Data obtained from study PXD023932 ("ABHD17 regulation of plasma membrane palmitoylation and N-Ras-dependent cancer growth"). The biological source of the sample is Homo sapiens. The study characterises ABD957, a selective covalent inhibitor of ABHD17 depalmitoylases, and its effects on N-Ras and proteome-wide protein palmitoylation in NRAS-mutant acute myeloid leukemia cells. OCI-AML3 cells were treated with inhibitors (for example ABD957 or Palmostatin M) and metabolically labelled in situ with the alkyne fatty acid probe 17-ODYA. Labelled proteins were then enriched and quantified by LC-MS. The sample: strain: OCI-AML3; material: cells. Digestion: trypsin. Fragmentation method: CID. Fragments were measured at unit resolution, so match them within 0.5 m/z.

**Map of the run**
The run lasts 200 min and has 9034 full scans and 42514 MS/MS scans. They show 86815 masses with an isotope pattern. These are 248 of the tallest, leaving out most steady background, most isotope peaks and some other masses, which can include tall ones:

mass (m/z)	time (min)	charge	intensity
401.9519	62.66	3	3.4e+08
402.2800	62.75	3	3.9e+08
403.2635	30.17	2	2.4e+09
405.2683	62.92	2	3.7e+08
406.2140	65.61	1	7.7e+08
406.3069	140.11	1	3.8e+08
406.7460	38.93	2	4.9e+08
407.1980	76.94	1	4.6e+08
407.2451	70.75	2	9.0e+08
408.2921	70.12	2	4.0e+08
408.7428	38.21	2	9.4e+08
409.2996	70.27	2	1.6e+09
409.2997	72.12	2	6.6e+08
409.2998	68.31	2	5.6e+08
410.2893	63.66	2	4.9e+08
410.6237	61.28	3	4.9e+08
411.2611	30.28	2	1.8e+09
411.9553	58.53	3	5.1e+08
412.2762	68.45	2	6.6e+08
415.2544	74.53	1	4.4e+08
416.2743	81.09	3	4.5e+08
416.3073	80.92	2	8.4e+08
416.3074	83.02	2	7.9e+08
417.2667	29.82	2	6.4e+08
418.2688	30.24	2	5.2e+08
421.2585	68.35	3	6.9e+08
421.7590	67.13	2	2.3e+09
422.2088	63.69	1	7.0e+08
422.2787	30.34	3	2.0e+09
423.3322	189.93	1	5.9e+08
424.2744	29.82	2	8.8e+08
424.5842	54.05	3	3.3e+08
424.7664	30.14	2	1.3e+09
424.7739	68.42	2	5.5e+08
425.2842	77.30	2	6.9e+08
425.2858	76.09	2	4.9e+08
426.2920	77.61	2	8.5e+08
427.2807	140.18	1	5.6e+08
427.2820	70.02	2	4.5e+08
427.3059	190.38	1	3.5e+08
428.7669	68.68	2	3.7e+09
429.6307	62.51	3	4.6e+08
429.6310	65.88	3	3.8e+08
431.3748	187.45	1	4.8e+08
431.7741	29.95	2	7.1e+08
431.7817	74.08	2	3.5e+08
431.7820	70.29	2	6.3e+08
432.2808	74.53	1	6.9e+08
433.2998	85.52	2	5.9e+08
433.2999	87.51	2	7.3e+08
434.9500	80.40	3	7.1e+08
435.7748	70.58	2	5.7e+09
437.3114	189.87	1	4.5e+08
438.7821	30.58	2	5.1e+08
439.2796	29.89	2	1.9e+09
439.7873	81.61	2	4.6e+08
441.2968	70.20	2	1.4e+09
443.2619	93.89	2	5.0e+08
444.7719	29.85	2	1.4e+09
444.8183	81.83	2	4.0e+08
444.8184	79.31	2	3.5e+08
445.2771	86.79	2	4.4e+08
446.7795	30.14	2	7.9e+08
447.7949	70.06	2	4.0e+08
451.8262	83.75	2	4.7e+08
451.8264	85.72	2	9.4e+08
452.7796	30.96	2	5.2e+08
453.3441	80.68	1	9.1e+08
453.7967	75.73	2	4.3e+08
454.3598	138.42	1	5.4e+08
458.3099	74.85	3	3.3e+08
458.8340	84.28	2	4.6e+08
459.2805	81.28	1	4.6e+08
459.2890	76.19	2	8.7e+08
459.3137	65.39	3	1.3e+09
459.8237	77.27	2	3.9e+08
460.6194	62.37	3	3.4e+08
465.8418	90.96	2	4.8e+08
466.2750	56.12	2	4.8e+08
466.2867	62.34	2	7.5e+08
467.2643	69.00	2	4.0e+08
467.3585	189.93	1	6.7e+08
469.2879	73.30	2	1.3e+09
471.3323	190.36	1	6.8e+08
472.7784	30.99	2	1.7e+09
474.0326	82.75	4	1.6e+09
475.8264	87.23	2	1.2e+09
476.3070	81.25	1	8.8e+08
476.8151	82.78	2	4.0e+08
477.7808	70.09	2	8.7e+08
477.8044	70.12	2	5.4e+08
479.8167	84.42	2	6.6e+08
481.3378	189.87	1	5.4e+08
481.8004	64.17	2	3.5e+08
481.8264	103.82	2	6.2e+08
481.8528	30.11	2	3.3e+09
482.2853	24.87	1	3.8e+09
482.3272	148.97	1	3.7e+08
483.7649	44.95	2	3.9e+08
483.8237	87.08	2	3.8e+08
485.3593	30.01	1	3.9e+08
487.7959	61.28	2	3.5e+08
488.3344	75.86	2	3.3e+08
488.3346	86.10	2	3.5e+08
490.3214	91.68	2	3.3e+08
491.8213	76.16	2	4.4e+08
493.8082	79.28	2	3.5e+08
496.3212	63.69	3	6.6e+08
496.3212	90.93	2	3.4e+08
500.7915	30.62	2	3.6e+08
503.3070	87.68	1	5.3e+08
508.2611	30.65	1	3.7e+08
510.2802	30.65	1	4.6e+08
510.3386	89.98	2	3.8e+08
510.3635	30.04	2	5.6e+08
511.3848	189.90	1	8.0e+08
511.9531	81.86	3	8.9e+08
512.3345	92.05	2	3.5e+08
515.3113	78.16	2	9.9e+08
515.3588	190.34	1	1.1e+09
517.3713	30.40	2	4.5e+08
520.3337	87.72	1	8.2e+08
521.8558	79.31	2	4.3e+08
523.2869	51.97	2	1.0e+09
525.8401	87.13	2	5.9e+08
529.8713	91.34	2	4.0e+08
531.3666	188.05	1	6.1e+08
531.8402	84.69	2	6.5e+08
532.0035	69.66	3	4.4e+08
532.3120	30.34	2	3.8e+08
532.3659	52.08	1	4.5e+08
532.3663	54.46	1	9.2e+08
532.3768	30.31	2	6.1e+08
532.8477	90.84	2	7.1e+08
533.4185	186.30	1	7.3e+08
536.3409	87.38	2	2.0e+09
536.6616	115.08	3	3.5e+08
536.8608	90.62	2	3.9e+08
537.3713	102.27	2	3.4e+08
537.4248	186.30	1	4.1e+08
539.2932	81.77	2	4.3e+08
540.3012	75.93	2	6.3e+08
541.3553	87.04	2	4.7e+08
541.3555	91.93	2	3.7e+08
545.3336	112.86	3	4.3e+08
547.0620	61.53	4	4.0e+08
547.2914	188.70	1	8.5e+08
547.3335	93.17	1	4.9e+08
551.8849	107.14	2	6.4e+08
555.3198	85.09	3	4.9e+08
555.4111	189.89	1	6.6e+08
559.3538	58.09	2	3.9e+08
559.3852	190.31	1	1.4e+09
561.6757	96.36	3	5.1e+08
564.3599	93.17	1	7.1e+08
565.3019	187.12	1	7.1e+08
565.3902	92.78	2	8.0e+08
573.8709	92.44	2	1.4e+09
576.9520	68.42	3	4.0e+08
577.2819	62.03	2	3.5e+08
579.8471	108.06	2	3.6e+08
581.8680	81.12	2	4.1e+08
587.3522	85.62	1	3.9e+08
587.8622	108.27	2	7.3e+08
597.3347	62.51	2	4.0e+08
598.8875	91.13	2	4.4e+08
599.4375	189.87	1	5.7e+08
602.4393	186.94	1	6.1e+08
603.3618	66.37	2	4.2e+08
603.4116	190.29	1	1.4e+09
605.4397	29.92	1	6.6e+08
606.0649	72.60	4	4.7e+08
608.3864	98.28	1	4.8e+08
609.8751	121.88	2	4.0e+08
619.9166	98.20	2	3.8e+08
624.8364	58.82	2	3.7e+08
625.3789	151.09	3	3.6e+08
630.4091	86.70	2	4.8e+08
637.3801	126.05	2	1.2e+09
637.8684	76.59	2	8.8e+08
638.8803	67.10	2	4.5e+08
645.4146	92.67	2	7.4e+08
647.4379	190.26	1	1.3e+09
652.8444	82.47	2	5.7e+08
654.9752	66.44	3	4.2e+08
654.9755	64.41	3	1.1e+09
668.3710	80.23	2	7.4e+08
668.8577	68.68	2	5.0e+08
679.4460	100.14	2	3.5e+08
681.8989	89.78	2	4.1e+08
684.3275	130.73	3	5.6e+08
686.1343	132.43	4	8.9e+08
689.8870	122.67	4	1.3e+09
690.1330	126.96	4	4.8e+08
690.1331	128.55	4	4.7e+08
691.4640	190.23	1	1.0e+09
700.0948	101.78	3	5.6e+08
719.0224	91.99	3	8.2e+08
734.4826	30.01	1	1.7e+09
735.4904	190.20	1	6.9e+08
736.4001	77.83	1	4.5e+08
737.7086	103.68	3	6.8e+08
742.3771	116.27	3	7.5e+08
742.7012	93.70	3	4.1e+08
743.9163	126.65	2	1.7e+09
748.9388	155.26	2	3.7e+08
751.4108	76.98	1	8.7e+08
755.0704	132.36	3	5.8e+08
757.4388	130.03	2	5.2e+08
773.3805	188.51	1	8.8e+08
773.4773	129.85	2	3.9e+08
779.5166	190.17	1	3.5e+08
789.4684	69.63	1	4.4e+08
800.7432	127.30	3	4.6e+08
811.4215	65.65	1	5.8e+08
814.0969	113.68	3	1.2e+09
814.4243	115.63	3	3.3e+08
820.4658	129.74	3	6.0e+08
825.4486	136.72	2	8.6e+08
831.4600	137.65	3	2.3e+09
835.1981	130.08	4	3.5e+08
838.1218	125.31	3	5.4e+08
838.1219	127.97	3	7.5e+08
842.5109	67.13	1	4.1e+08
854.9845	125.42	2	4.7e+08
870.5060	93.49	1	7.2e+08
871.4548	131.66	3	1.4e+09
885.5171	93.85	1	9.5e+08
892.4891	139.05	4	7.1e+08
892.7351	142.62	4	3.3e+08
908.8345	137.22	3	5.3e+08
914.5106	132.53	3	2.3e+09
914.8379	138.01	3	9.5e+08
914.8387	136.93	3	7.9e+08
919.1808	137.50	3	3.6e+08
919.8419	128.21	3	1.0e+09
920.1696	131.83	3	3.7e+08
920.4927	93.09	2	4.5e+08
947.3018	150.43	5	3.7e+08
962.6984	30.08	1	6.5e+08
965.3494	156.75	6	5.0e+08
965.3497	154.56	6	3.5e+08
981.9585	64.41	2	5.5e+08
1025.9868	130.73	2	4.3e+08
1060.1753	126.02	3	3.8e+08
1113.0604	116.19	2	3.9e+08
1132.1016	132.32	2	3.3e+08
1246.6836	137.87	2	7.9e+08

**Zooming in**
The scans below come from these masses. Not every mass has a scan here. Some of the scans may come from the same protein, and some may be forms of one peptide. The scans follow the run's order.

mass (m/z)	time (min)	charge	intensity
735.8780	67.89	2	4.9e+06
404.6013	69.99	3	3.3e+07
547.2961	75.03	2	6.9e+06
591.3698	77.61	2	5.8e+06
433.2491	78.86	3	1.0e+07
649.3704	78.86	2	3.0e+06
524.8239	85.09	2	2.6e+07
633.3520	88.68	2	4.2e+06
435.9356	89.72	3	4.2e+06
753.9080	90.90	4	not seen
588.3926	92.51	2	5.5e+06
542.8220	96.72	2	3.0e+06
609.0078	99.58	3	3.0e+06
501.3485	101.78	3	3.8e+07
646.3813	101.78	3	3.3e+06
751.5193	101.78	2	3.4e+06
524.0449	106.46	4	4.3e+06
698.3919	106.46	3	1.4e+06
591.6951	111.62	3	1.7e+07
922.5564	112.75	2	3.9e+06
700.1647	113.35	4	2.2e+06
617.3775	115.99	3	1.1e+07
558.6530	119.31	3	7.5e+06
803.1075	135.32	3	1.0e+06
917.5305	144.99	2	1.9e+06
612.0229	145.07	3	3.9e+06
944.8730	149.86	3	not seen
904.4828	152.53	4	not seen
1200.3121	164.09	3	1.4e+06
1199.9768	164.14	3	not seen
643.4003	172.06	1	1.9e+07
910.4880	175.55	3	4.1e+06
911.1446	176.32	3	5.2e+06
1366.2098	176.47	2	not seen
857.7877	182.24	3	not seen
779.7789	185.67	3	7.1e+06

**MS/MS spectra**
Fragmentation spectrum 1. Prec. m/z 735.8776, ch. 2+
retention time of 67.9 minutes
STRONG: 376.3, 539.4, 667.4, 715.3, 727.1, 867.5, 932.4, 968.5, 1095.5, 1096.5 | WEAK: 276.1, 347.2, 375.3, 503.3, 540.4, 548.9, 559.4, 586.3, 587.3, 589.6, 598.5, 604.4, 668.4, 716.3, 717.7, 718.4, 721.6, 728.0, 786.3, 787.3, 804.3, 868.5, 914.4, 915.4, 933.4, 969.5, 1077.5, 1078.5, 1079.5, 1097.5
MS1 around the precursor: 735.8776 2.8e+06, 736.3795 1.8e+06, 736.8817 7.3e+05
Proposed peptide: SGMVQTEAQYK(tmt)
Confidence: 99%
Identified fragments:
mz,ion
539.4,y2
727.1,prec-H2O 2+
968.5,y6
376.3,y1
667.4,y3
1096.5,y7
1095.5,b10
867.5,y5
932.4,b9
715.3,b7-H2O
540.4,y2 13C
969.5,y6 13C
598.5,y8 2+
804.3,b8
548.9,y7 2+
503.3,b5
1097.5,y7 13C
786.3,b8-H2O
914.4,b9-H2O
1078.5,b10-NH3
868.5,y5 13C
933.4,b9 13C
375.3,b4
668.4,y3 13C
1077.5,b10-H2O
586.3,b6-H2O
276.1,b3
604.4,b6
1079.5,b10-NH3 13C
347.2,a4

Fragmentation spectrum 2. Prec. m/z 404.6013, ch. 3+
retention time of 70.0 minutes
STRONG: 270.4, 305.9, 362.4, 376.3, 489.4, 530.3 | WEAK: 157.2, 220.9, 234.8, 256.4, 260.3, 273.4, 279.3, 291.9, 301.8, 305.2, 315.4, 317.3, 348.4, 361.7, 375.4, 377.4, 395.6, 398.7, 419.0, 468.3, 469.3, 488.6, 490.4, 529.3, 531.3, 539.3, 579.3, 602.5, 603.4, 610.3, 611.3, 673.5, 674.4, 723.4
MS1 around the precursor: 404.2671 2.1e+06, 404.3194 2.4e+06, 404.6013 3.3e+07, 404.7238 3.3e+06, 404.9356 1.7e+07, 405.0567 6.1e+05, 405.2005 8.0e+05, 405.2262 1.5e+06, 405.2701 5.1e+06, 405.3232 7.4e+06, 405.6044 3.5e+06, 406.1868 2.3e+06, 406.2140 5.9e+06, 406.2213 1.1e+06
Proposed peptide: (tmt)-THAALLK(tmt)
Confidence: 99%
Identified fragments:
mz,ion
305.9,b4 2+
362.4,b5 2+
489.4,y2
376.3,y1
270.4,b3 2+
602.5,y3
419.0,b6 2+
468.3,b2
490.4,y2 13C
610.3,b4
234.8,b2 2+
603.4,y3 13C
673.5,y4
539.3,b3
611.3,b4 13C
469.3,b2 13C
723.4,b5
301.8,y3 2+
674.4,y4 13C

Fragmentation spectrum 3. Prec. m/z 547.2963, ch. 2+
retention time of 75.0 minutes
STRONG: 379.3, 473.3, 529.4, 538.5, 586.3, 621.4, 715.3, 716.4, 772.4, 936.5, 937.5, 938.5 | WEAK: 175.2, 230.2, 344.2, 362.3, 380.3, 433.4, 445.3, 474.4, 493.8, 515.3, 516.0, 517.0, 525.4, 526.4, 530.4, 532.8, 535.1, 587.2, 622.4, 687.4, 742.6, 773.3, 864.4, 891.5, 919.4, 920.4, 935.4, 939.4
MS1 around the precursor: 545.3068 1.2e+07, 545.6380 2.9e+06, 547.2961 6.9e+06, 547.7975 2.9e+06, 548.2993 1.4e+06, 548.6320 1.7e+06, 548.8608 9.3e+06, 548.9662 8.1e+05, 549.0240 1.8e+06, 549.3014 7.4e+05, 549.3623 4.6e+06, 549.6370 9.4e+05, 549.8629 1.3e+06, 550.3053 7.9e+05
Proposed peptide: (tmt)-GGEIEGFR
Confidence: 99%
Identified fragments:
mz,ion
715.3,b5
379.3,y3
538.5,prec-H2O 2+
473.3,b3
772.4,b6
621.4,y5
716.4,b5 13C
586.3,b4
919.4,b7
687.4,a5
773.3,b6 13C
380.3,y3 13C
175.2,y1
344.2,b2
474.4,b3 13C
891.5,a7
362.3,y3-NH3
920.4,b7 13C
445.3,a3
622.4,y5 13C
587.2,b4 13C

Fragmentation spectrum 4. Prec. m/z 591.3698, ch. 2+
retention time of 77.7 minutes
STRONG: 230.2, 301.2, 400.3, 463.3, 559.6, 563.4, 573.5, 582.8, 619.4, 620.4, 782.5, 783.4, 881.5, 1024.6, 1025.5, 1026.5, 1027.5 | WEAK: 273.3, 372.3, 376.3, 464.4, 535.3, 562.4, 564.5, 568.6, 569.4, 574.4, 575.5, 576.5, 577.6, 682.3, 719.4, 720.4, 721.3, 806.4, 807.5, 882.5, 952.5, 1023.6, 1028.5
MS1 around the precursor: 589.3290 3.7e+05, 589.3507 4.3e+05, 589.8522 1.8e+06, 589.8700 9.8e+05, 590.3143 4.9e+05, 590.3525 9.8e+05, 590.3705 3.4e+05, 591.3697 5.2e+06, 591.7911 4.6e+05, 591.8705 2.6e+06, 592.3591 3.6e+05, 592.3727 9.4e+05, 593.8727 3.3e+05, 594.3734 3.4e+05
Proposed peptide: (tmt)-AVYGVSK(tmt)
Confidence: 99%
Identified fragments:
mz,ion
782.5,y5
582.8,prec-H2O 2+
619.4,y4
463.3,y2
301.2,b1
400.3,b2
881.5,y6
563.4,b3
783.4,y5 13C
719.4,b5
376.3,y1
562.4,y3
372.3,a2
564.5,b3 13C
273.3,a1
882.5,y6 13C
806.4,b6
720.4,b5 13C
535.3,a3
464.4,y2 13C

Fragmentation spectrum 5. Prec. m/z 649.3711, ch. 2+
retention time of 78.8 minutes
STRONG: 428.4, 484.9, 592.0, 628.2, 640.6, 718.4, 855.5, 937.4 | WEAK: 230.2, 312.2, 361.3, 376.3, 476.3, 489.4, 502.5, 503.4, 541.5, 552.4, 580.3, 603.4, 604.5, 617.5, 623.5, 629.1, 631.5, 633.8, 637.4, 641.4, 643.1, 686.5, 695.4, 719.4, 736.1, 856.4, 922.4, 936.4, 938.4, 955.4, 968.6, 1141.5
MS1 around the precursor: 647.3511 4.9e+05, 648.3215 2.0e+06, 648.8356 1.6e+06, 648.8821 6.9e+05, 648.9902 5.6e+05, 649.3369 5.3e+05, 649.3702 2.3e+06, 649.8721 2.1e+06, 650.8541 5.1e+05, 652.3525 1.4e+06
Proposed peptide: DTILHDNLK(tmt)
Confidence: 99%
Identified fragments:
mz,ion
640.6,prec-H2O 2+
718.4,y4
428.4,y5 2+
855.5,y5
484.9,y6 2+
592.0,y8 2+
603.4,y3
376.3,y1
580.3,b5
856.4,y5 13C
719.4,y4 13C
312.2,b3-H2O
489.4,y2
922.4,b8
695.4,b6
541.5,y7 2+
604.5,y3 13C
968.6,y6
552.4,a5

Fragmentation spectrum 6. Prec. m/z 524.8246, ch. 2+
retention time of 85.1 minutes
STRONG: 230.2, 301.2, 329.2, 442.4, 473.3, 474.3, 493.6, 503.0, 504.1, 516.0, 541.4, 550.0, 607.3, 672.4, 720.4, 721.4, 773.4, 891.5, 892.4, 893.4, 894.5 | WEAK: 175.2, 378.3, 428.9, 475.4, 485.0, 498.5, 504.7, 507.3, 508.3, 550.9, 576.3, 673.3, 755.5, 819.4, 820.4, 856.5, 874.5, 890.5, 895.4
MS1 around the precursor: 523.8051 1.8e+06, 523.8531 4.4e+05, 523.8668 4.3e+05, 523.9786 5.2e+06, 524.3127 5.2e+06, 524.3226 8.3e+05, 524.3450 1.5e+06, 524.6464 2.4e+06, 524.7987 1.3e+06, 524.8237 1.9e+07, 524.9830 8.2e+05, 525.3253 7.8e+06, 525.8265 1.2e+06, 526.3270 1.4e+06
Proposed peptide: (tmt)-VIVMTTR
Confidence: 99%
Identified fragments:
mz,ion
720.4,y6
516.0,prec-H2O 2+
672.4,b4
329.2,b1
541.4,b3
773.4,b5
442.4,b2
721.4,y6 13C
607.3,y5
301.2,a1
856.5,b6-H2O
175.2,y1
673.3,b4 13C
508.3,y4
874.5,b6
755.5,b5-H2O

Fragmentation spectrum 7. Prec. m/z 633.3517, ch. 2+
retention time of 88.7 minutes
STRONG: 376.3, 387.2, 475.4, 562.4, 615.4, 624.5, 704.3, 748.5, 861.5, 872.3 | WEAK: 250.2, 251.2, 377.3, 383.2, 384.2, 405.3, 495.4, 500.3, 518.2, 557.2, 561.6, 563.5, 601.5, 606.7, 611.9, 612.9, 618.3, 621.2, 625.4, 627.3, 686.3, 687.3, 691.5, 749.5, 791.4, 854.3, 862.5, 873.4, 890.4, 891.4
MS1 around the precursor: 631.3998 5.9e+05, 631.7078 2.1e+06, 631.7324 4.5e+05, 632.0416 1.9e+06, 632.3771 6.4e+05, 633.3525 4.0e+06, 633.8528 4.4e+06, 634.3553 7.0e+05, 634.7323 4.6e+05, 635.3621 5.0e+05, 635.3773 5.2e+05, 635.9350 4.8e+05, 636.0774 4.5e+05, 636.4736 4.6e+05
Proposed peptide: EFQLGESVK(tmt)
Confidence: 99%
Identified fragments:
mz,ion
376.3,y1
562.4,y3
748.5,y5
624.5,prec-H2O 2+
475.4,y2
704.3,b6
387.2,b3-H2O
872.3,b8-H2O
861.5,y6
686.3,b6-H2O
495.4,y7 2+
691.5,y4
890.4,b8
749.5,y5 13C
500.3,b4-H2O
791.4,b7
563.5,y3 13C
518.2,b4
557.2,b5-H2O
405.3,b3
862.5,y6 13C
377.3,y1 13C
891.4,b8 13C

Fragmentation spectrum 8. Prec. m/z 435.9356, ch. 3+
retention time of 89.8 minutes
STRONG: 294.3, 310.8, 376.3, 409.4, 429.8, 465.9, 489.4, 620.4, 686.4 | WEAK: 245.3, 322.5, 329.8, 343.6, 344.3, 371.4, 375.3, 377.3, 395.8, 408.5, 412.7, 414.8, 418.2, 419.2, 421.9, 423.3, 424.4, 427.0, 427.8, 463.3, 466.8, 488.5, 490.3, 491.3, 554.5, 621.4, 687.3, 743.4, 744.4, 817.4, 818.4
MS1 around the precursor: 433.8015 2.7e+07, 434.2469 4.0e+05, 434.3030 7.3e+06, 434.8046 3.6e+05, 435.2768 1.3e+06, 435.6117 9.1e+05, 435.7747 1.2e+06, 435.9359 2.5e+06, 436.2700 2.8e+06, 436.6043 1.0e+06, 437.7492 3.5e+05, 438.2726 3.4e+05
Proposed peptide: (tmt)-EEVVMLK(tmt)
Confidence: 80%
Also possible: something unlisted, probability 20%
Identified fragments:
mz,ion
465.9,b6 2+
686.4,b4
409.4,b5 2+
489.4,y2
376.3,y1
620.4,y3
310.8,y3 2+
294.3,b3 2+
817.4,b5
490.3,y2 13C
687.3,b4 13C
343.6,b4 2+
245.3,y2 2+
621.4,y3 13C
818.4,b5 13C
377.3,y1 13C

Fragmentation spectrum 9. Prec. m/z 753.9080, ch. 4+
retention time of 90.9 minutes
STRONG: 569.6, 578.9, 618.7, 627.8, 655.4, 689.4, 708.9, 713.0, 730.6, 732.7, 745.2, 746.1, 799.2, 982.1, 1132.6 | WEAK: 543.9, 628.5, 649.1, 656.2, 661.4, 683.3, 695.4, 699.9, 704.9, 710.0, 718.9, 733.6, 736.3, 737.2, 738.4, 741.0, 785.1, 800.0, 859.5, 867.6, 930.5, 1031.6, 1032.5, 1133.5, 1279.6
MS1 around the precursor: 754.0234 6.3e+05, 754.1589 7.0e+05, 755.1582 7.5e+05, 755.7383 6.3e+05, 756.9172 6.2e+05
Proposed peptide: (tmt)-DQQQK(tmt)PLYHHFTTAINTENIR
Confidence: 99%
Identified fragments:
mz,ion
799.2,b9 2+
578.9,b10 3+
627.8,b11 3+
1132.6,y10
746.1,y6
708.9,y12 2+
730.6,b8 2+
718.9,b14 3+
1133.5,y10 13C
543.9,b5 2+
859.5,y7
1031.6,y9
930.5,y8
1279.6,y11
649.1,b7 2+
1032.5,y9 13C
867.6,b10 2+

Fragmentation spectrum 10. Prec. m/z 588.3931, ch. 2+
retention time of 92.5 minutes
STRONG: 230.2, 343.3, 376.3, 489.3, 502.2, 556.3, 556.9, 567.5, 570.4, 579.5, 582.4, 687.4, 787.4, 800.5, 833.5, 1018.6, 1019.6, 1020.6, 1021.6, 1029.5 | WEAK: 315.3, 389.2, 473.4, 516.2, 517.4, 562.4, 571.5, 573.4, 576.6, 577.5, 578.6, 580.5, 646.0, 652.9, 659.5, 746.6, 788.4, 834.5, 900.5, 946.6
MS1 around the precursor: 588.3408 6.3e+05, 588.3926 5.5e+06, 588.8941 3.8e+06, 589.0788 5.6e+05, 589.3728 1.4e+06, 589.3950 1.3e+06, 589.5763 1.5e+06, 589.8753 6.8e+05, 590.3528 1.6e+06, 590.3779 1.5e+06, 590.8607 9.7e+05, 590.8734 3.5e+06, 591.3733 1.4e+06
Proposed peptide: (tmt)-ISSAVLK(tmt)
Confidence: 95%
Identified fragments:
mz,ion
833.5,y6
579.5,prec-H2O 2+
376.3,y1
489.3,y2 or a3
570.4,y3-H2O
687.4,b5
343.3,b1
800.5,b6
834.5,y6 13C
517.4,b3
659.5,y4
746.6,y5
571.5,y3-H2O 13C
315.3,a1

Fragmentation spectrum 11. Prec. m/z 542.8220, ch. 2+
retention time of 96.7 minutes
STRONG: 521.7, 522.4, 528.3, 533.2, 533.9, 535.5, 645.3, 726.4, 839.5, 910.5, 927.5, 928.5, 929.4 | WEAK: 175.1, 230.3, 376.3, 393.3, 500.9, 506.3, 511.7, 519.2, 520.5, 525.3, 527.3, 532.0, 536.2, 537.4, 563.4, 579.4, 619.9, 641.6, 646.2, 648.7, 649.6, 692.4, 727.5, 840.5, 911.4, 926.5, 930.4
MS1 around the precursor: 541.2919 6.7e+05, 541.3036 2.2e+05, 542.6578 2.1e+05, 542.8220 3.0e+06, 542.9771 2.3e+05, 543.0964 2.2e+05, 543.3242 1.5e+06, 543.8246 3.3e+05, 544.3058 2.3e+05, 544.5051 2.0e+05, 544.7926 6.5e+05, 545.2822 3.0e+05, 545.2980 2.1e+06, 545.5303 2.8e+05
Proposed peptide: (tmt)-YLGYLAR
Confidence: 99%
Identified fragments:
mz,ion
535.5,a3
533.9,prec-H2O 2+
839.5,b5
726.4,b4
910.5,b6
522.4,y4
692.4,y6
563.4,b3
840.5,b5 13C
727.5,b4 13C
579.4,y5
393.3,b1
911.4,b6 13C
506.3,b2
175.1,y1

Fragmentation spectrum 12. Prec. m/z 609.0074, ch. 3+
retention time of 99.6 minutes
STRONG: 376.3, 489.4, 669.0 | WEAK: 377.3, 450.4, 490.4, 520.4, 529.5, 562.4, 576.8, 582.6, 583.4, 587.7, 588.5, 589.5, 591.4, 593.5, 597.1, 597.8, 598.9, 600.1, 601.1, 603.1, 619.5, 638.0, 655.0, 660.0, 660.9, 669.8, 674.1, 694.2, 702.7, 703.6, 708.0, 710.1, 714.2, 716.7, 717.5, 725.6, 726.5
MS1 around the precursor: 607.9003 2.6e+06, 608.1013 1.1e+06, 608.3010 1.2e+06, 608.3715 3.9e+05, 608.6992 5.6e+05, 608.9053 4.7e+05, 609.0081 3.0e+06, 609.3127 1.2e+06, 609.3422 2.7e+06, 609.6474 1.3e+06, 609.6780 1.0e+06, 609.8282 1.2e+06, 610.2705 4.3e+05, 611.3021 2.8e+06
Proposed peptide: EEFRPTIYSNVIK(tmt)
Confidence: 98%
Identified fragments:
mz,ion
669.0,b11 2+
489.4,y2
376.3,y1
660.0,b11-H2O 2+
725.6,b12 2+
588.5,y3
490.4,y2 13C
619.5,b10 2+
589.5,y3 13C
377.3,y1 13C

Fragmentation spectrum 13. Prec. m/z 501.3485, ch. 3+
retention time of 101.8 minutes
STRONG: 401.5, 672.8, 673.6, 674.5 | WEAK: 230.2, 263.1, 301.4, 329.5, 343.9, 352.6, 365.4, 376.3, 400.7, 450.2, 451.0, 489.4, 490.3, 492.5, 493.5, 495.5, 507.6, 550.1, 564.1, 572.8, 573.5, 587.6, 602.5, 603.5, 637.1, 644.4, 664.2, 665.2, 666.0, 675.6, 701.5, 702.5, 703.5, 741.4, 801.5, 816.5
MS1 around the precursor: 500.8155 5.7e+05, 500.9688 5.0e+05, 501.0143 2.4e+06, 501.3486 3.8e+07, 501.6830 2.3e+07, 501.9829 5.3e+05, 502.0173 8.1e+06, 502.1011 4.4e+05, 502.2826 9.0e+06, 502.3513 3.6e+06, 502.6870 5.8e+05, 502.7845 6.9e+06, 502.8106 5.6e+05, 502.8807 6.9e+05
Proposed peptide: (tmt)-VK(tmt)DVLLK(tmt)
Confidence: 99%
Identified fragments:
mz,ion
401.5,b3 2+
701.5,y4
451.0,b4 2+
489.4,y2
587.6,y6 2+
702.5,y4 13C
602.5,y3
564.1,b6 2+
376.3,y1
507.6,b5 2+
603.5,y3 13C
343.9,b2 2+
490.3,y2 13C
801.5,b3
816.5,y5

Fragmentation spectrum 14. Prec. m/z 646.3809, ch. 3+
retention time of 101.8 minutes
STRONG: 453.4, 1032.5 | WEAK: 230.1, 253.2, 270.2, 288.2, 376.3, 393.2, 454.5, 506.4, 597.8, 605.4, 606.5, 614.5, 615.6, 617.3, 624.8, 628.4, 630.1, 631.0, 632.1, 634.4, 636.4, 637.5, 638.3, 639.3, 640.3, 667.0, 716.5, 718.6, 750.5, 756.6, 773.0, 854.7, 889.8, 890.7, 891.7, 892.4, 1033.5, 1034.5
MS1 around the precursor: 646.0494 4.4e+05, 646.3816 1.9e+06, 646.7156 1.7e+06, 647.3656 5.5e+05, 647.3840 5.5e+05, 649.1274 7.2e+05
Proposed peptide: (tmt)-YIVPSQDLRPYK(tmt)
Confidence: 99%
Identified fragments:
mz,ion
453.4,y5 2+
1032.5,b7
636.4,y3
605.4,b3
1033.5,b7 13C
667.0,y9 2+
716.5,y10 2+
606.5,b3 13C
376.3,y1
506.4,b2
393.2,b1
270.2,y2 2+

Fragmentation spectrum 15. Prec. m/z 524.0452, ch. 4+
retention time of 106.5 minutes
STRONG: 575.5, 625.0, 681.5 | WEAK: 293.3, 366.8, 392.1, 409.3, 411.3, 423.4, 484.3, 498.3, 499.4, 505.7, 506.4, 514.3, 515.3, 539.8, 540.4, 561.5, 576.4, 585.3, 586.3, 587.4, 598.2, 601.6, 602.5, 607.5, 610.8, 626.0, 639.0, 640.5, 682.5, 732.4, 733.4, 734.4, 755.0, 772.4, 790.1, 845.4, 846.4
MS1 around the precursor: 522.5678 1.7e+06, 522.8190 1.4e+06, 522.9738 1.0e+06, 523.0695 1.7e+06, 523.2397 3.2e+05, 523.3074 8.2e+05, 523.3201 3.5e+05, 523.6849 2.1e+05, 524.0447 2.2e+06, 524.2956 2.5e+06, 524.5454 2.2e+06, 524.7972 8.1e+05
Proposed peptide: (tmt)-DK(tmt)DGFGAVLFSSHVR
Confidence: 99%
Identified fragments:
mz,ion
625.0,b8 2+
681.5,b9 2+
575.5,b7 2+
732.4,y6
585.3,y5
733.4,y6 13C
498.3,y4
586.3,y5 13C
423.4,y7 2+
539.8,b6 2+
755.0,b10 2+
845.4,y7
411.3,y3
846.4,y7 13C
499.4,y4 13C
639.0,y12 2+

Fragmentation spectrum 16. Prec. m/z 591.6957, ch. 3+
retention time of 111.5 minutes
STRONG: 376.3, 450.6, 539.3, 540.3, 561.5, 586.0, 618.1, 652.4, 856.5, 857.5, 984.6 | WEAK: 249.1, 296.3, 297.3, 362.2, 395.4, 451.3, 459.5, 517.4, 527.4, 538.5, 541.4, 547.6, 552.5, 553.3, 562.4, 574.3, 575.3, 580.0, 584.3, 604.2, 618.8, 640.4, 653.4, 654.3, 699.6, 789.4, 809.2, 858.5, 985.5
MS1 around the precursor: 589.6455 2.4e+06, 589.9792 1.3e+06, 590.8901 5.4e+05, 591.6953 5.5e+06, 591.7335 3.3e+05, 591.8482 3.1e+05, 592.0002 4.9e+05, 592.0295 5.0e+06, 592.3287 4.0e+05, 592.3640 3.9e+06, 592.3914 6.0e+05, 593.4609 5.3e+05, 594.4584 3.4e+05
Proposed peptide: (tmt)-ALLLTDQHLYK(tmt)
Confidence: 99%
Identified fragments:
mz,ion
539.3,y2
561.5,b8 2+
618.1,b9 2+
856.5,b6
652.4,y3
540.3,y2 13C
586.0,prec-H2O 3+
857.5,b6 13C
376.3,y1
984.6,b7
653.4,y3 13C
395.4,y4 2+
459.5,y5 2+
699.6,b10 2+
552.5,b8-H2O 2+
640.4,b4
527.4,b3
362.2,b5-H2O 2+
789.4,y4

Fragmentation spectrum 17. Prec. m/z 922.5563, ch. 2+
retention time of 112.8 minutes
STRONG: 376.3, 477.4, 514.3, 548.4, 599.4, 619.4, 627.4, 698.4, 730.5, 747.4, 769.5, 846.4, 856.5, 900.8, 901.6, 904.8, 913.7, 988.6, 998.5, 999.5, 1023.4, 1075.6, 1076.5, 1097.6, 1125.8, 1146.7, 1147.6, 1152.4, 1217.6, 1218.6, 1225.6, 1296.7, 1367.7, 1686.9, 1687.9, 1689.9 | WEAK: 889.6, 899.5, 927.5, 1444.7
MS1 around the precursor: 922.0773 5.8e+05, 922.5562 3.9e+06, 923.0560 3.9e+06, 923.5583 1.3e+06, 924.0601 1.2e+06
Proposed peptide: (tmt)-GLNIAASAAVQAATK(tmt)
Confidence: 99%
Identified fragments:
mz,ion
1217.6,y11
698.4,b5
769.5,b6
1146.7,y10
1075.6,y9
514.3,b3
998.5,b9
913.7,prec-H2O 2+
1097.6,b10
627.4,b4
747.4,y5
619.4,y4
856.5,b7
1225.6,b11
548.4,y3
988.6,y8
477.4,y2
846.4,y6
1218.6,y11 13C
599.4,a4
376.3,y1
1367.7,b13
1296.7,b12
1076.5,y9 13C
730.5,y5-NH3
999.5,b9 13C
1147.6,y10 13C
899.5,y7-H2O or a8
927.5,b8
1444.7,y13

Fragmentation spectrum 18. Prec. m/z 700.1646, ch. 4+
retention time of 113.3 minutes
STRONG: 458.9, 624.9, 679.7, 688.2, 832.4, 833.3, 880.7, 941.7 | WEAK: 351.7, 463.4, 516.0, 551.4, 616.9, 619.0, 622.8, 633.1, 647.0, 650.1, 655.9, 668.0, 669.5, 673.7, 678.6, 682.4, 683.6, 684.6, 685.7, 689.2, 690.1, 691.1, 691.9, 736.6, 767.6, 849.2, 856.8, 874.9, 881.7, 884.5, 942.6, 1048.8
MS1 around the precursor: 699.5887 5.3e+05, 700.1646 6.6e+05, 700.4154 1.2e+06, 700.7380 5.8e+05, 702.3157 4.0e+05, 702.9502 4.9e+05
Proposed peptide: (tmt)-K(tmt)DVDNAYMIK(tmt)VELQSK(tmt)
Confidence: 99%
Identified fragments:
mz,ion
458.9,b4 2+
941.7,y12 2+
655.9,b11 3+
633.1,b7 2+
849.2,y10 2+
551.4,b6 2+
516.0,b5 2+
351.7,b2 2+
767.6,y9 2+
1048.8,y14 2+
884.5,y11 2+
736.6,b13 3+
463.4,y2

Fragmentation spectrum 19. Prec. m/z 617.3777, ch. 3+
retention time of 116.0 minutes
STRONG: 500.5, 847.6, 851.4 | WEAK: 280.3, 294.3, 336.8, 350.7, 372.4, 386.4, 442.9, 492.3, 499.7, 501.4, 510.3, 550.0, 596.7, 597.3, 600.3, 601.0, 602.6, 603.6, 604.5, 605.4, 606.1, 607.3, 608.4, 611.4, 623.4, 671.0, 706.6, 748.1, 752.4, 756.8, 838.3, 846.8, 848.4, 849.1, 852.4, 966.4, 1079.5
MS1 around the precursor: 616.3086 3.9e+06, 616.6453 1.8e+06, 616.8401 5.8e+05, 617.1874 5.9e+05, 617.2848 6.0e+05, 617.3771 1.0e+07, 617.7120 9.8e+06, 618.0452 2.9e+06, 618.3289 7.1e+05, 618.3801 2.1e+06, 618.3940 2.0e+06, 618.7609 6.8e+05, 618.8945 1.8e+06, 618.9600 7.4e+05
Proposed peptide: (tmt)-K(tmt)LALDVEIATYR
Confidence: 99%
Identified fragments:
mz,ion
500.5,b5 2+
851.4,y7
386.4,b3 2+
671.0,b8 2+
550.0,b6 2+
748.1,b10-H2O 2+
706.6,b9 2+
611.4,prec-H2O 3+
442.9,b4 2+
852.4,y7 13C
492.3,y4-H2O
752.4,y6
350.7,b2 2+
966.4,y8
294.3,b1 2+
623.4,y5
1079.5,y9
510.3,y4

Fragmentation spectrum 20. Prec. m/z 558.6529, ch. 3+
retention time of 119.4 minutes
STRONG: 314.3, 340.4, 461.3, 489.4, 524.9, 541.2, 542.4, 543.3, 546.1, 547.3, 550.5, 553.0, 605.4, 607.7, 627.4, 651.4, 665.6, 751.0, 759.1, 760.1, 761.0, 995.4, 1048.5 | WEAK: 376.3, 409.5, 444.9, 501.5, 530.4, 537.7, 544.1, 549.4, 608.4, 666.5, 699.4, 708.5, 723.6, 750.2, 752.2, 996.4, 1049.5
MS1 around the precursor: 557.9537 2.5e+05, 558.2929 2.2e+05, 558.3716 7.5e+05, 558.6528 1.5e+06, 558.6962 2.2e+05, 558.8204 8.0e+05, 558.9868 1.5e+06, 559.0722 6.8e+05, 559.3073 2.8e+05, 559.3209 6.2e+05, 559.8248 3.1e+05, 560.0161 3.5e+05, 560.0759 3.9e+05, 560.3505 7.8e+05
Proposed peptide: (tmt)-DFLFQDFK(tmt)R
Confidence: 90%
Identified fragments:
mz,ion
340.4,y3 2+
665.6,y8 2+
489.4,b6-H2O 2+
995.4,b6
605.4,b3
996.4,b6 13C
750.2,b8 2+

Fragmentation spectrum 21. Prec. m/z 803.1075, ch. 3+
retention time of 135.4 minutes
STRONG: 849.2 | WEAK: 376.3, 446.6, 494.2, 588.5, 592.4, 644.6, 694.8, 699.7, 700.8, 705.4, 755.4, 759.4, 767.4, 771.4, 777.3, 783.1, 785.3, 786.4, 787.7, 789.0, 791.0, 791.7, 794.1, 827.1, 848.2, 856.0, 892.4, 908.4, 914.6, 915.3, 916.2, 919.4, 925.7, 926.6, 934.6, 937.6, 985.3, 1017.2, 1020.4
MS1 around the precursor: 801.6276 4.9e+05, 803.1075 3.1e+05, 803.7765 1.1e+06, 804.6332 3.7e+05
Proposed peptide: (tmt)-AQFETLQQLVQHYSEK(tmt)
Confidence: 90%
Identified fragments:
mz,ion
755.4,y4
592.4,y3
892.4,y5
1020.4,y6
827.1,b12 2+
376.3,y1
588.5,b8 2+

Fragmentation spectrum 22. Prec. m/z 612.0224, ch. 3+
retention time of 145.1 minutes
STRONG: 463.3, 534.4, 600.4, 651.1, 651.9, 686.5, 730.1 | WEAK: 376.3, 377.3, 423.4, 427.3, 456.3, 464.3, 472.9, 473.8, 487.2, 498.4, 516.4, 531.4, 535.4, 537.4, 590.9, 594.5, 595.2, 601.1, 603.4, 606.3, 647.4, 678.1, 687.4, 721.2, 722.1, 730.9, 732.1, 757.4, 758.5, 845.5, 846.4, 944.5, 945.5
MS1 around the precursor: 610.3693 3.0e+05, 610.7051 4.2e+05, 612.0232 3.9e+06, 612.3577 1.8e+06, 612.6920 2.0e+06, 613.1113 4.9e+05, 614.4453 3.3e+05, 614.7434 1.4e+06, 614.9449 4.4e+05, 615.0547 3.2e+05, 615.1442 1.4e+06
Proposed peptide: (tmt)-NSMVALVENLASK(tmt)
Confidence: 99%
Identified fragments:
mz,ion
651.1,b10 2+
686.5,b11 2+
730.1,b12 2+
463.3,y2
534.4,y3
376.3,y1
472.9,b7 2+
606.3,prec-H2O 3+
594.5,b9 2+
535.4,y3 13C
464.3,y2 13C
423.4,b6 2+
537.4,b8 2+
377.3,y1 13C
845.5,b6
944.5,b7
516.4,y3-H2O
647.4,y4
846.4,b6 13C

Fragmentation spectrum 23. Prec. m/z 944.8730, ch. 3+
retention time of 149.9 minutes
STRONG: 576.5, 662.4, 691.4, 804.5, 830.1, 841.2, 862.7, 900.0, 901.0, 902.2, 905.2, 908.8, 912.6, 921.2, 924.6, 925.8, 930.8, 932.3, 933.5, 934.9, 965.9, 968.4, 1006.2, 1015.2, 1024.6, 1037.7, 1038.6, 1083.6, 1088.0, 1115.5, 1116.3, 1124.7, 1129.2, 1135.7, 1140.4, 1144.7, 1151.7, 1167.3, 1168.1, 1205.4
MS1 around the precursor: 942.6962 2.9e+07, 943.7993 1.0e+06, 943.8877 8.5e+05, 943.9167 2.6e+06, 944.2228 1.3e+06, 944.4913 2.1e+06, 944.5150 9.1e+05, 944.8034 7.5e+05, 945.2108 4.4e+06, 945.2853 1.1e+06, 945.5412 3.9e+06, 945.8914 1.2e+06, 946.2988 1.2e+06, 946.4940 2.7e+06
Proposed peptide: (tmt)-NVGTRPINLEPIFQGYIDSLK(tmt)
Confidence: 99%
Identified fragments:
mz,ion
1129.2,b18 2+
905.2,b14 2+
1015.2,b16 2+
662.4,b10 2+
576.5,y3
1024.6,y7
1038.6,y16 2+
1167.3,y18 2+
804.5,y5
841.2,b13 2+
1135.7,y8-NH3
691.4,y4

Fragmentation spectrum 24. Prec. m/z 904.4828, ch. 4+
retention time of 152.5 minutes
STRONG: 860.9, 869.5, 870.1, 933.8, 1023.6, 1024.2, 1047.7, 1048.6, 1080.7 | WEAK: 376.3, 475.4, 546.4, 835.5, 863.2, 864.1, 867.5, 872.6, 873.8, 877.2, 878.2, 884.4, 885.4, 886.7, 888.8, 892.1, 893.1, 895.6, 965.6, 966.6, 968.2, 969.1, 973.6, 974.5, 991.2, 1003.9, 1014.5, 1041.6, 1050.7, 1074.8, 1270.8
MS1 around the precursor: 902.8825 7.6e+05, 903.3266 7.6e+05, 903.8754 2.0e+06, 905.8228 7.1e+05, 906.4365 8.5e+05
Proposed peptide: (tmt)-LEDSLWVSLTDQHVQLPM(ox)AMTAENLAVK(tmt) selected as M+1
Confidence: 50%
Also possible: (tmt)-LEDSLWVSLTDQHVQLPMAM(ox)TAENLAVK(tmt) selected as M+1, probability 40%
The site of the modification is ambiguous.
Identified fragments for the leading candidate:
mz,ion
1047.7,b16 2+
546.4,y3
475.4,y2
991.2,b15 2+
376.3,y1
872.6,y14-H2O 2+
973.6,y7 or b6
1270.8,b20 2+
1074.8,y8

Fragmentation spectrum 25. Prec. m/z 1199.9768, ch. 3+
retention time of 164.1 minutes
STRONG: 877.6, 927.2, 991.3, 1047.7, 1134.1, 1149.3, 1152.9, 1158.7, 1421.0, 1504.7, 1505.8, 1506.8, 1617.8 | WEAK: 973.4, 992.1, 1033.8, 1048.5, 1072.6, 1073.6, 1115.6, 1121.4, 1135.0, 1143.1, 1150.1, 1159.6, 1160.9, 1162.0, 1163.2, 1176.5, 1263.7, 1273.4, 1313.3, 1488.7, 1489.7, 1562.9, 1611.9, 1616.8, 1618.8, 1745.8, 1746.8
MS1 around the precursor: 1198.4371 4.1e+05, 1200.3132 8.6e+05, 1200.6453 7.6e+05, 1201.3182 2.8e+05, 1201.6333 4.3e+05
Proposed peptide: (tmt)-LEDSLWVSLTDQHVQLPMAMTAENLAVK(tmt)
Confidence: 99%
Identified fragments:
mz,ion
991.3,b15 2+ or y16 2+
1047.7,b16 2+
1504.7,y12
1505.8,y12 13C
927.2,b14 2+
877.6,b13 2+
1617.8,y13
1488.7,b11
1489.7,b11 13C
973.4,b6 or y7
1618.8,y13 13C
1072.6,b7
1616.8,b12
1313.3,y22 2+ or b21 2+
1611.9,b27 2+
1746.8,y14 13C
1745.8,y14
1263.7,y21 2+
1073.6,b7 13C

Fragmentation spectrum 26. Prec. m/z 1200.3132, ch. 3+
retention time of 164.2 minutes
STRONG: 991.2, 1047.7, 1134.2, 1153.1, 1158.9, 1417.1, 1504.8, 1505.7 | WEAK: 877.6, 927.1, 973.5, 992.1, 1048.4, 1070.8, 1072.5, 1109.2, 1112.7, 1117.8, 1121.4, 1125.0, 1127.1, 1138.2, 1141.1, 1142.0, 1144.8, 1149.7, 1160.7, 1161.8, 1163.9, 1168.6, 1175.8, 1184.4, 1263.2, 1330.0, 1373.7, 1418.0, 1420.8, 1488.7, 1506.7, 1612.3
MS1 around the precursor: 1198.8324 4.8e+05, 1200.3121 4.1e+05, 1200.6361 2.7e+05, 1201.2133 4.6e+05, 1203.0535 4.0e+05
Proposed peptide: (tmt)-LEDSLWVSLTDQHVQLPMAMTAENLAVK(tmt) selected as M+1
Confidence: 75%
Also possible: something unlisted, probability 25%
Identified fragments:
mz,ion
1153.1,b18-H2O 2+ or b18-NH3 2+
1047.7,b16 2+
991.2,b15 2+
1504.8,y12
1505.7,y12 13C
927.1,b14 2+
1488.7,b11
1163.9,y19 2+
877.6,b13 2+
1373.7,b10
1072.5,b7
973.5,y7 or b6

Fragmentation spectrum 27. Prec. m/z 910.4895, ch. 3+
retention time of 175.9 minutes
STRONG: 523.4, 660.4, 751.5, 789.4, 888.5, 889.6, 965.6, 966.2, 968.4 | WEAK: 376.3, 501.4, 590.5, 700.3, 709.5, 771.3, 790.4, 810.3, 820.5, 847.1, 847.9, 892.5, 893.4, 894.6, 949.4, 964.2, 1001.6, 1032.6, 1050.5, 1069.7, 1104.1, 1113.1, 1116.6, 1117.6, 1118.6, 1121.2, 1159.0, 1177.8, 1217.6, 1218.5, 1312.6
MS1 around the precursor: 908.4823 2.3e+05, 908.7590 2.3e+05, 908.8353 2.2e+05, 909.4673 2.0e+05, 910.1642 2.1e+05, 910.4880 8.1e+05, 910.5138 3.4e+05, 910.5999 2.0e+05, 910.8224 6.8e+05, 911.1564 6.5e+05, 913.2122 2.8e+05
Proposed peptide: (tmt)-YTVGGLETFDSLTDLVEHFK(tmt)
Confidence: 99%
Identified fragments:
mz,ion
789.4,y4
660.4,y3
888.5,y5
523.4,y2
1312.6,b10
949.4,b7
1177.8,b19 2+
1104.1,b18 2+
376.3,y1
820.5,b6
709.5,y10 2+
1118.6,y18 2+
1116.6,y7
1001.6,y6
1032.6,b8-H2O
790.4,y4 13C
501.4,y6 2+
700.3,b11 2+ or y10-H2O 2+
1217.6,y8
1050.5,b8
1117.6,y7 13C

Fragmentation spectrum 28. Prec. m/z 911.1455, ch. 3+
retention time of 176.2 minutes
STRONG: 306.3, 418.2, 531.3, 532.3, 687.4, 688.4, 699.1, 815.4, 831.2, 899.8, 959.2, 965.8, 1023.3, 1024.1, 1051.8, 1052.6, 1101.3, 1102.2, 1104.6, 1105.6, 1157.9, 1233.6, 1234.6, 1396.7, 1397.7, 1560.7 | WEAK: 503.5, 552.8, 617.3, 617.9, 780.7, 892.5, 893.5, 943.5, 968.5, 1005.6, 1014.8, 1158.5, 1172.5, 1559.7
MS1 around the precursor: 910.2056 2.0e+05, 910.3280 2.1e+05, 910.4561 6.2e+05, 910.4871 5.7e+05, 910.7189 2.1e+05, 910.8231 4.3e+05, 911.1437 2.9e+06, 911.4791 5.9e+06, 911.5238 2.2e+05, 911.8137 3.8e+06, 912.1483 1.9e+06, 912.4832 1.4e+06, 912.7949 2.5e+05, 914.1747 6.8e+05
Proposed peptide: (tmt)-FATLTELVEYYTQQQGVLQDR
Confidence: 99%
Identified fragments:
mz,ion
1101.3,b17 2+
531.3,y4
1051.8,b16 2+
1023.3,b15 2+
687.4,y6
1104.6,b8
1233.6,b9
1397.7,b10 13C
699.1,b10 2+
959.2,b14 2+
1396.7,b10
815.4,y7
532.3,y4 13C
1105.6,b8 13C
1234.6,b9 13C
1157.9,b18 2+
1560.7,b11 13C
831.2,b12 2+
418.2,y3
688.4,y6 13C
1005.6,b7
943.5,y8
1559.7,b11
780.7,b11 2+
503.5,b7 2+
617.3,b9 2+
552.8,b8 2+
1172.5,y10
892.5,b6

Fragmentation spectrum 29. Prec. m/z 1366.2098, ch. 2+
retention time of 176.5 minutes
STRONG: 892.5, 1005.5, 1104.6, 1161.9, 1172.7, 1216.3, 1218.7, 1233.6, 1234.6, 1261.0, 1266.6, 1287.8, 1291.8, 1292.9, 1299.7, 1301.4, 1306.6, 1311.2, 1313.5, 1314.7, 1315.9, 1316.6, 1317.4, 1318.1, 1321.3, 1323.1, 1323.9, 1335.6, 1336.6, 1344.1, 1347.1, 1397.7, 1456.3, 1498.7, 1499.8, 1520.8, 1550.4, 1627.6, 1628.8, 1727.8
The same neutral mass as scan 28, in a different charge state and at about the same time. Recurring here: scan 28's b6, b7, b8, b9 and y10.
Proposed peptide: (tmt)-FATLTELVEYYTQQQGVLQDR
Confidence: 90%
Identified fragments:
mz,ion
1233.6,b9
1104.6,b8
1498.7,y12
1234.6,b9 13C
892.5,b6
1627.6,y13
1499.8,y12 13C
1005.5,b7
1335.6,y11
1172.7,y10

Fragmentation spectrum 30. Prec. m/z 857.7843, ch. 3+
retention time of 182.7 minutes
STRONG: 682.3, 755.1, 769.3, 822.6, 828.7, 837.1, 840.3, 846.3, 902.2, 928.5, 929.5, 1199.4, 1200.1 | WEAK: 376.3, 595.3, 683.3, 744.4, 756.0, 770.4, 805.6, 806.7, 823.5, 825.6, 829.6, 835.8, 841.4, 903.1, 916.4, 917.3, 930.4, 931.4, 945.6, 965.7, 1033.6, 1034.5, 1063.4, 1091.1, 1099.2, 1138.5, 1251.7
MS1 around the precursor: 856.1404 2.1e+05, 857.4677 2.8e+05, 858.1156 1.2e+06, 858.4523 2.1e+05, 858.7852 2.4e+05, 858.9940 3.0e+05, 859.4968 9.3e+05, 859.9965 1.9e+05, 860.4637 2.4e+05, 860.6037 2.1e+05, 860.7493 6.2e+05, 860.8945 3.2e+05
Proposed peptide: (tmt)-DLGTQLAPIIQEFFSSEQYR
Confidence: 90%
Identified fragments:
mz,ion
928.5,b7
929.5,b7 13C
755.1,b12 2+
769.3,y6
828.7,b13 2+
1199.4,b19 2+
822.6,y13 2+
682.3,y5
902.2,b14 2+
595.3,y4
916.4,y7
770.4,y6 13C
945.6,b15 2+
1251.7,b10
1063.4,y8
744.4,b5
683.3,y5 13C
1138.5,b9
917.3,y7 13C

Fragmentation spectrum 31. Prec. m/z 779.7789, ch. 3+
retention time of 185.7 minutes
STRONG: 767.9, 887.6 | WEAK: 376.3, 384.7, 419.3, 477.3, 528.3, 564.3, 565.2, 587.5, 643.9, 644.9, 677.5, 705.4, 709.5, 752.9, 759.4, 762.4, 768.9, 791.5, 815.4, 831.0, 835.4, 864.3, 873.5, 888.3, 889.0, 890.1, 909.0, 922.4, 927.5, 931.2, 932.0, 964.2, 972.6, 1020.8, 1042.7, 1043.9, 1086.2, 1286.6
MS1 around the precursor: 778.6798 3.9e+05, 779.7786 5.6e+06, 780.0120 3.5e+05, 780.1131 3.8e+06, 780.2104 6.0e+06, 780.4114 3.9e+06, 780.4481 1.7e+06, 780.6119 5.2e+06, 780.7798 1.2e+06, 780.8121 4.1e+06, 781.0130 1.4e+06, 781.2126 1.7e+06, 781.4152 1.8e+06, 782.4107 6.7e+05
Proposed peptide: (tmt)-TGTIIVIDMLMENISTK(tmt)
Confidence: 90%
Identified fragments:
mz,ion
887.6,b14 2+
564.3,y3
931.2,b15 2+
643.9,b10 2+
709.5,b11 2+
477.3,y2
972.6,b16-H2O 2+
376.3,y1
587.5,b9 2+
565.2,y3 13C
831.0,b13 2+
791.5,y5
677.5,y4
762.4,y11 2+
1286.6,b10
1042.7,b8
927.5,b7

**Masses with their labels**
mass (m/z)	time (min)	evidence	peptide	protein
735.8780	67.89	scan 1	SGMVQTEAQYK(tmt)	PTPN6
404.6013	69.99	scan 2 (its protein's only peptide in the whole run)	(tmt)-THAALLK(tmt)	CMTM7 (rests on one peptide)
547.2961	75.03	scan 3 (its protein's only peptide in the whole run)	(tmt)-GGEIEGFR	TGFB1 (rests on one peptide)
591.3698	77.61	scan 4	(tmt)-AVYGVSK(tmt)	TMEM168
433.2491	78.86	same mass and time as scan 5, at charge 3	DTILHDNLK(tmt)	GNA13
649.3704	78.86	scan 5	DTILHDNLK(tmt)	GNA13
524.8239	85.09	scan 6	(tmt)-VIVMTTR	PTPN6 (or a close relative)
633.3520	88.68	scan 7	EFQLGESVK(tmt)	GNA13 (or a close relative)
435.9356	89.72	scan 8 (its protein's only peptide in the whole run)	(tmt)-EEVVMLK(tmt) (uncertain)	LRRFIP1, if the peptide is right (rests on one peptide)
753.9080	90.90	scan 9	(tmt)-DQQQK(tmt)PLYHHFTTAINTENIR	GNA13
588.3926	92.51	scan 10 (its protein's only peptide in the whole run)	(tmt)-ISSAVLK(tmt)	NDUFA8 (rests on one peptide)
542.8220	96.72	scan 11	(tmt)-YLGYLAR	TMEM168
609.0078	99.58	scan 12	EEFRPTIYSNVIK(tmt)	GNA13
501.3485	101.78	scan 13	(tmt)-VK(tmt)DVLLK(tmt)	MYO1G (or a close relative)
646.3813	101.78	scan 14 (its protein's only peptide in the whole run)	(tmt)-YIVPSQDLRPYK(tmt)	IRAK3 (rests on one peptide)
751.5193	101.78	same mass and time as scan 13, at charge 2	(tmt)-VK(tmt)DVLLK(tmt)	MYO1G (or a close relative)
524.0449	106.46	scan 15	(tmt)-DK(tmt)DGFGAVLFSSHVR	MYO1G
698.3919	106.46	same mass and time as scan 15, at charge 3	(tmt)-DK(tmt)DGFGAVLFSSHVR	MYO1G
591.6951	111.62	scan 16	(tmt)-ALLLTDQHLYK(tmt)	MYO1G
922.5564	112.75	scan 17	(tmt)-GLNIAASAAVQAATK(tmt)	REEP4
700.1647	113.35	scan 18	(tmt)-K(tmt)DVDNAYMIK(tmt)VELQSK(tmt)	KRT2 (or a close relative), a contaminant
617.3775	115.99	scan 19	(tmt)-K(tmt)LALDVEIATYR	KRT2 (or a close relative), a contaminant
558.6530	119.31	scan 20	(tmt)-DFLFQDFK(tmt)R	MYO1G
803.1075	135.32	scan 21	(tmt)-AQFETLQQLVQHYSEK(tmt)	FYN
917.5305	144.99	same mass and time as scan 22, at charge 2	(tmt)-NSMVALVENLASK(tmt)	MYO1G
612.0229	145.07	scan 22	(tmt)-NSMVALVENLASK(tmt)	MYO1G
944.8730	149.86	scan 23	(tmt)-NVGTRPINLEPIFQGYIDSLK(tmt)	KRT2 (or a close relative), a contaminant
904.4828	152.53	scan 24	(tmt)-LEDSLWVSLTDQHVQLPM(ox)AMTAENLAVK(tmt) selected as M+1 (site uncertain)	ACAA2
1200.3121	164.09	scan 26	(tmt)-LEDSLWVSLTDQHVQLPMAMTAENLAVK(tmt) selected as M+1 (uncertain)	ACAA2, if the peptide is right
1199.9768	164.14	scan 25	(tmt)-LEDSLWVSLTDQHVQLPMAMTAENLAVK(tmt)	ACAA2
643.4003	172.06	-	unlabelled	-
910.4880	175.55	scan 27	(tmt)-YTVGGLETFDSLTDLVEHFK(tmt)	PTPN6
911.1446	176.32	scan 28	(tmt)-FATLTELVEYYTQQQGVLQDR	PTPN6
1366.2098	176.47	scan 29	(tmt)-FATLTELVEYYTQQQGVLQDR	PTPN6
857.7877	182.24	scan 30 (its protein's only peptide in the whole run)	(tmt)-DLGTQLAPIIQEFFSSEQYR	HAAO (rests on one peptide)
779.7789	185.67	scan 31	(tmt)-TGTIIVIDMLMENISTK(tmt)	PTPN6

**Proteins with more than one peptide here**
- Scans 1, 6, 27, 28, 29 and 31: 5 peptides of Tyrosine-protein phosphatase non-receptor type 6 (PTPN6, P29350). These scans cover residues 69-89, 176-195, 346-352, 460-476 and 496-506 of its 595 residues. 1 of the peptides could also come from a close relative.
- Scans 4 and 11: 2 peptides of Transmembrane protein 168 (TMEM168, Q9H0V1). These scans cover residues 35-41 and 614-620 of its 697 residues.
- Scans 5, 7, 9 and 12: 4 peptides of Guanine nucleotide-binding protein subunit alpha-13 (GNA13, Q14344). These scans cover residues 82-94, 167-175, 336-356 and 364-372 of its 377 residues. 1 of the peptides could also come from a close relative.
- Scans 13, 15, 16, 20 and 22: 5 peptides of Unconventional myosin-Ig (MYO1G, B0I1T2). These scans cover residues 134-140, 537-545, 582-594, 862-876 and 888-898 of its 1018 residues. 1 of the peptides could also come from a close relative.
- Scans 18, 19 and 23: 3 peptides of Keratin, type II cytoskeletal 2 epidermal (KRT2, P35908), a common contaminant. These scans cover residues 217-237, 287-302 and 470-481 of its 639 residues. 1 of the peptides could also come from a close relative.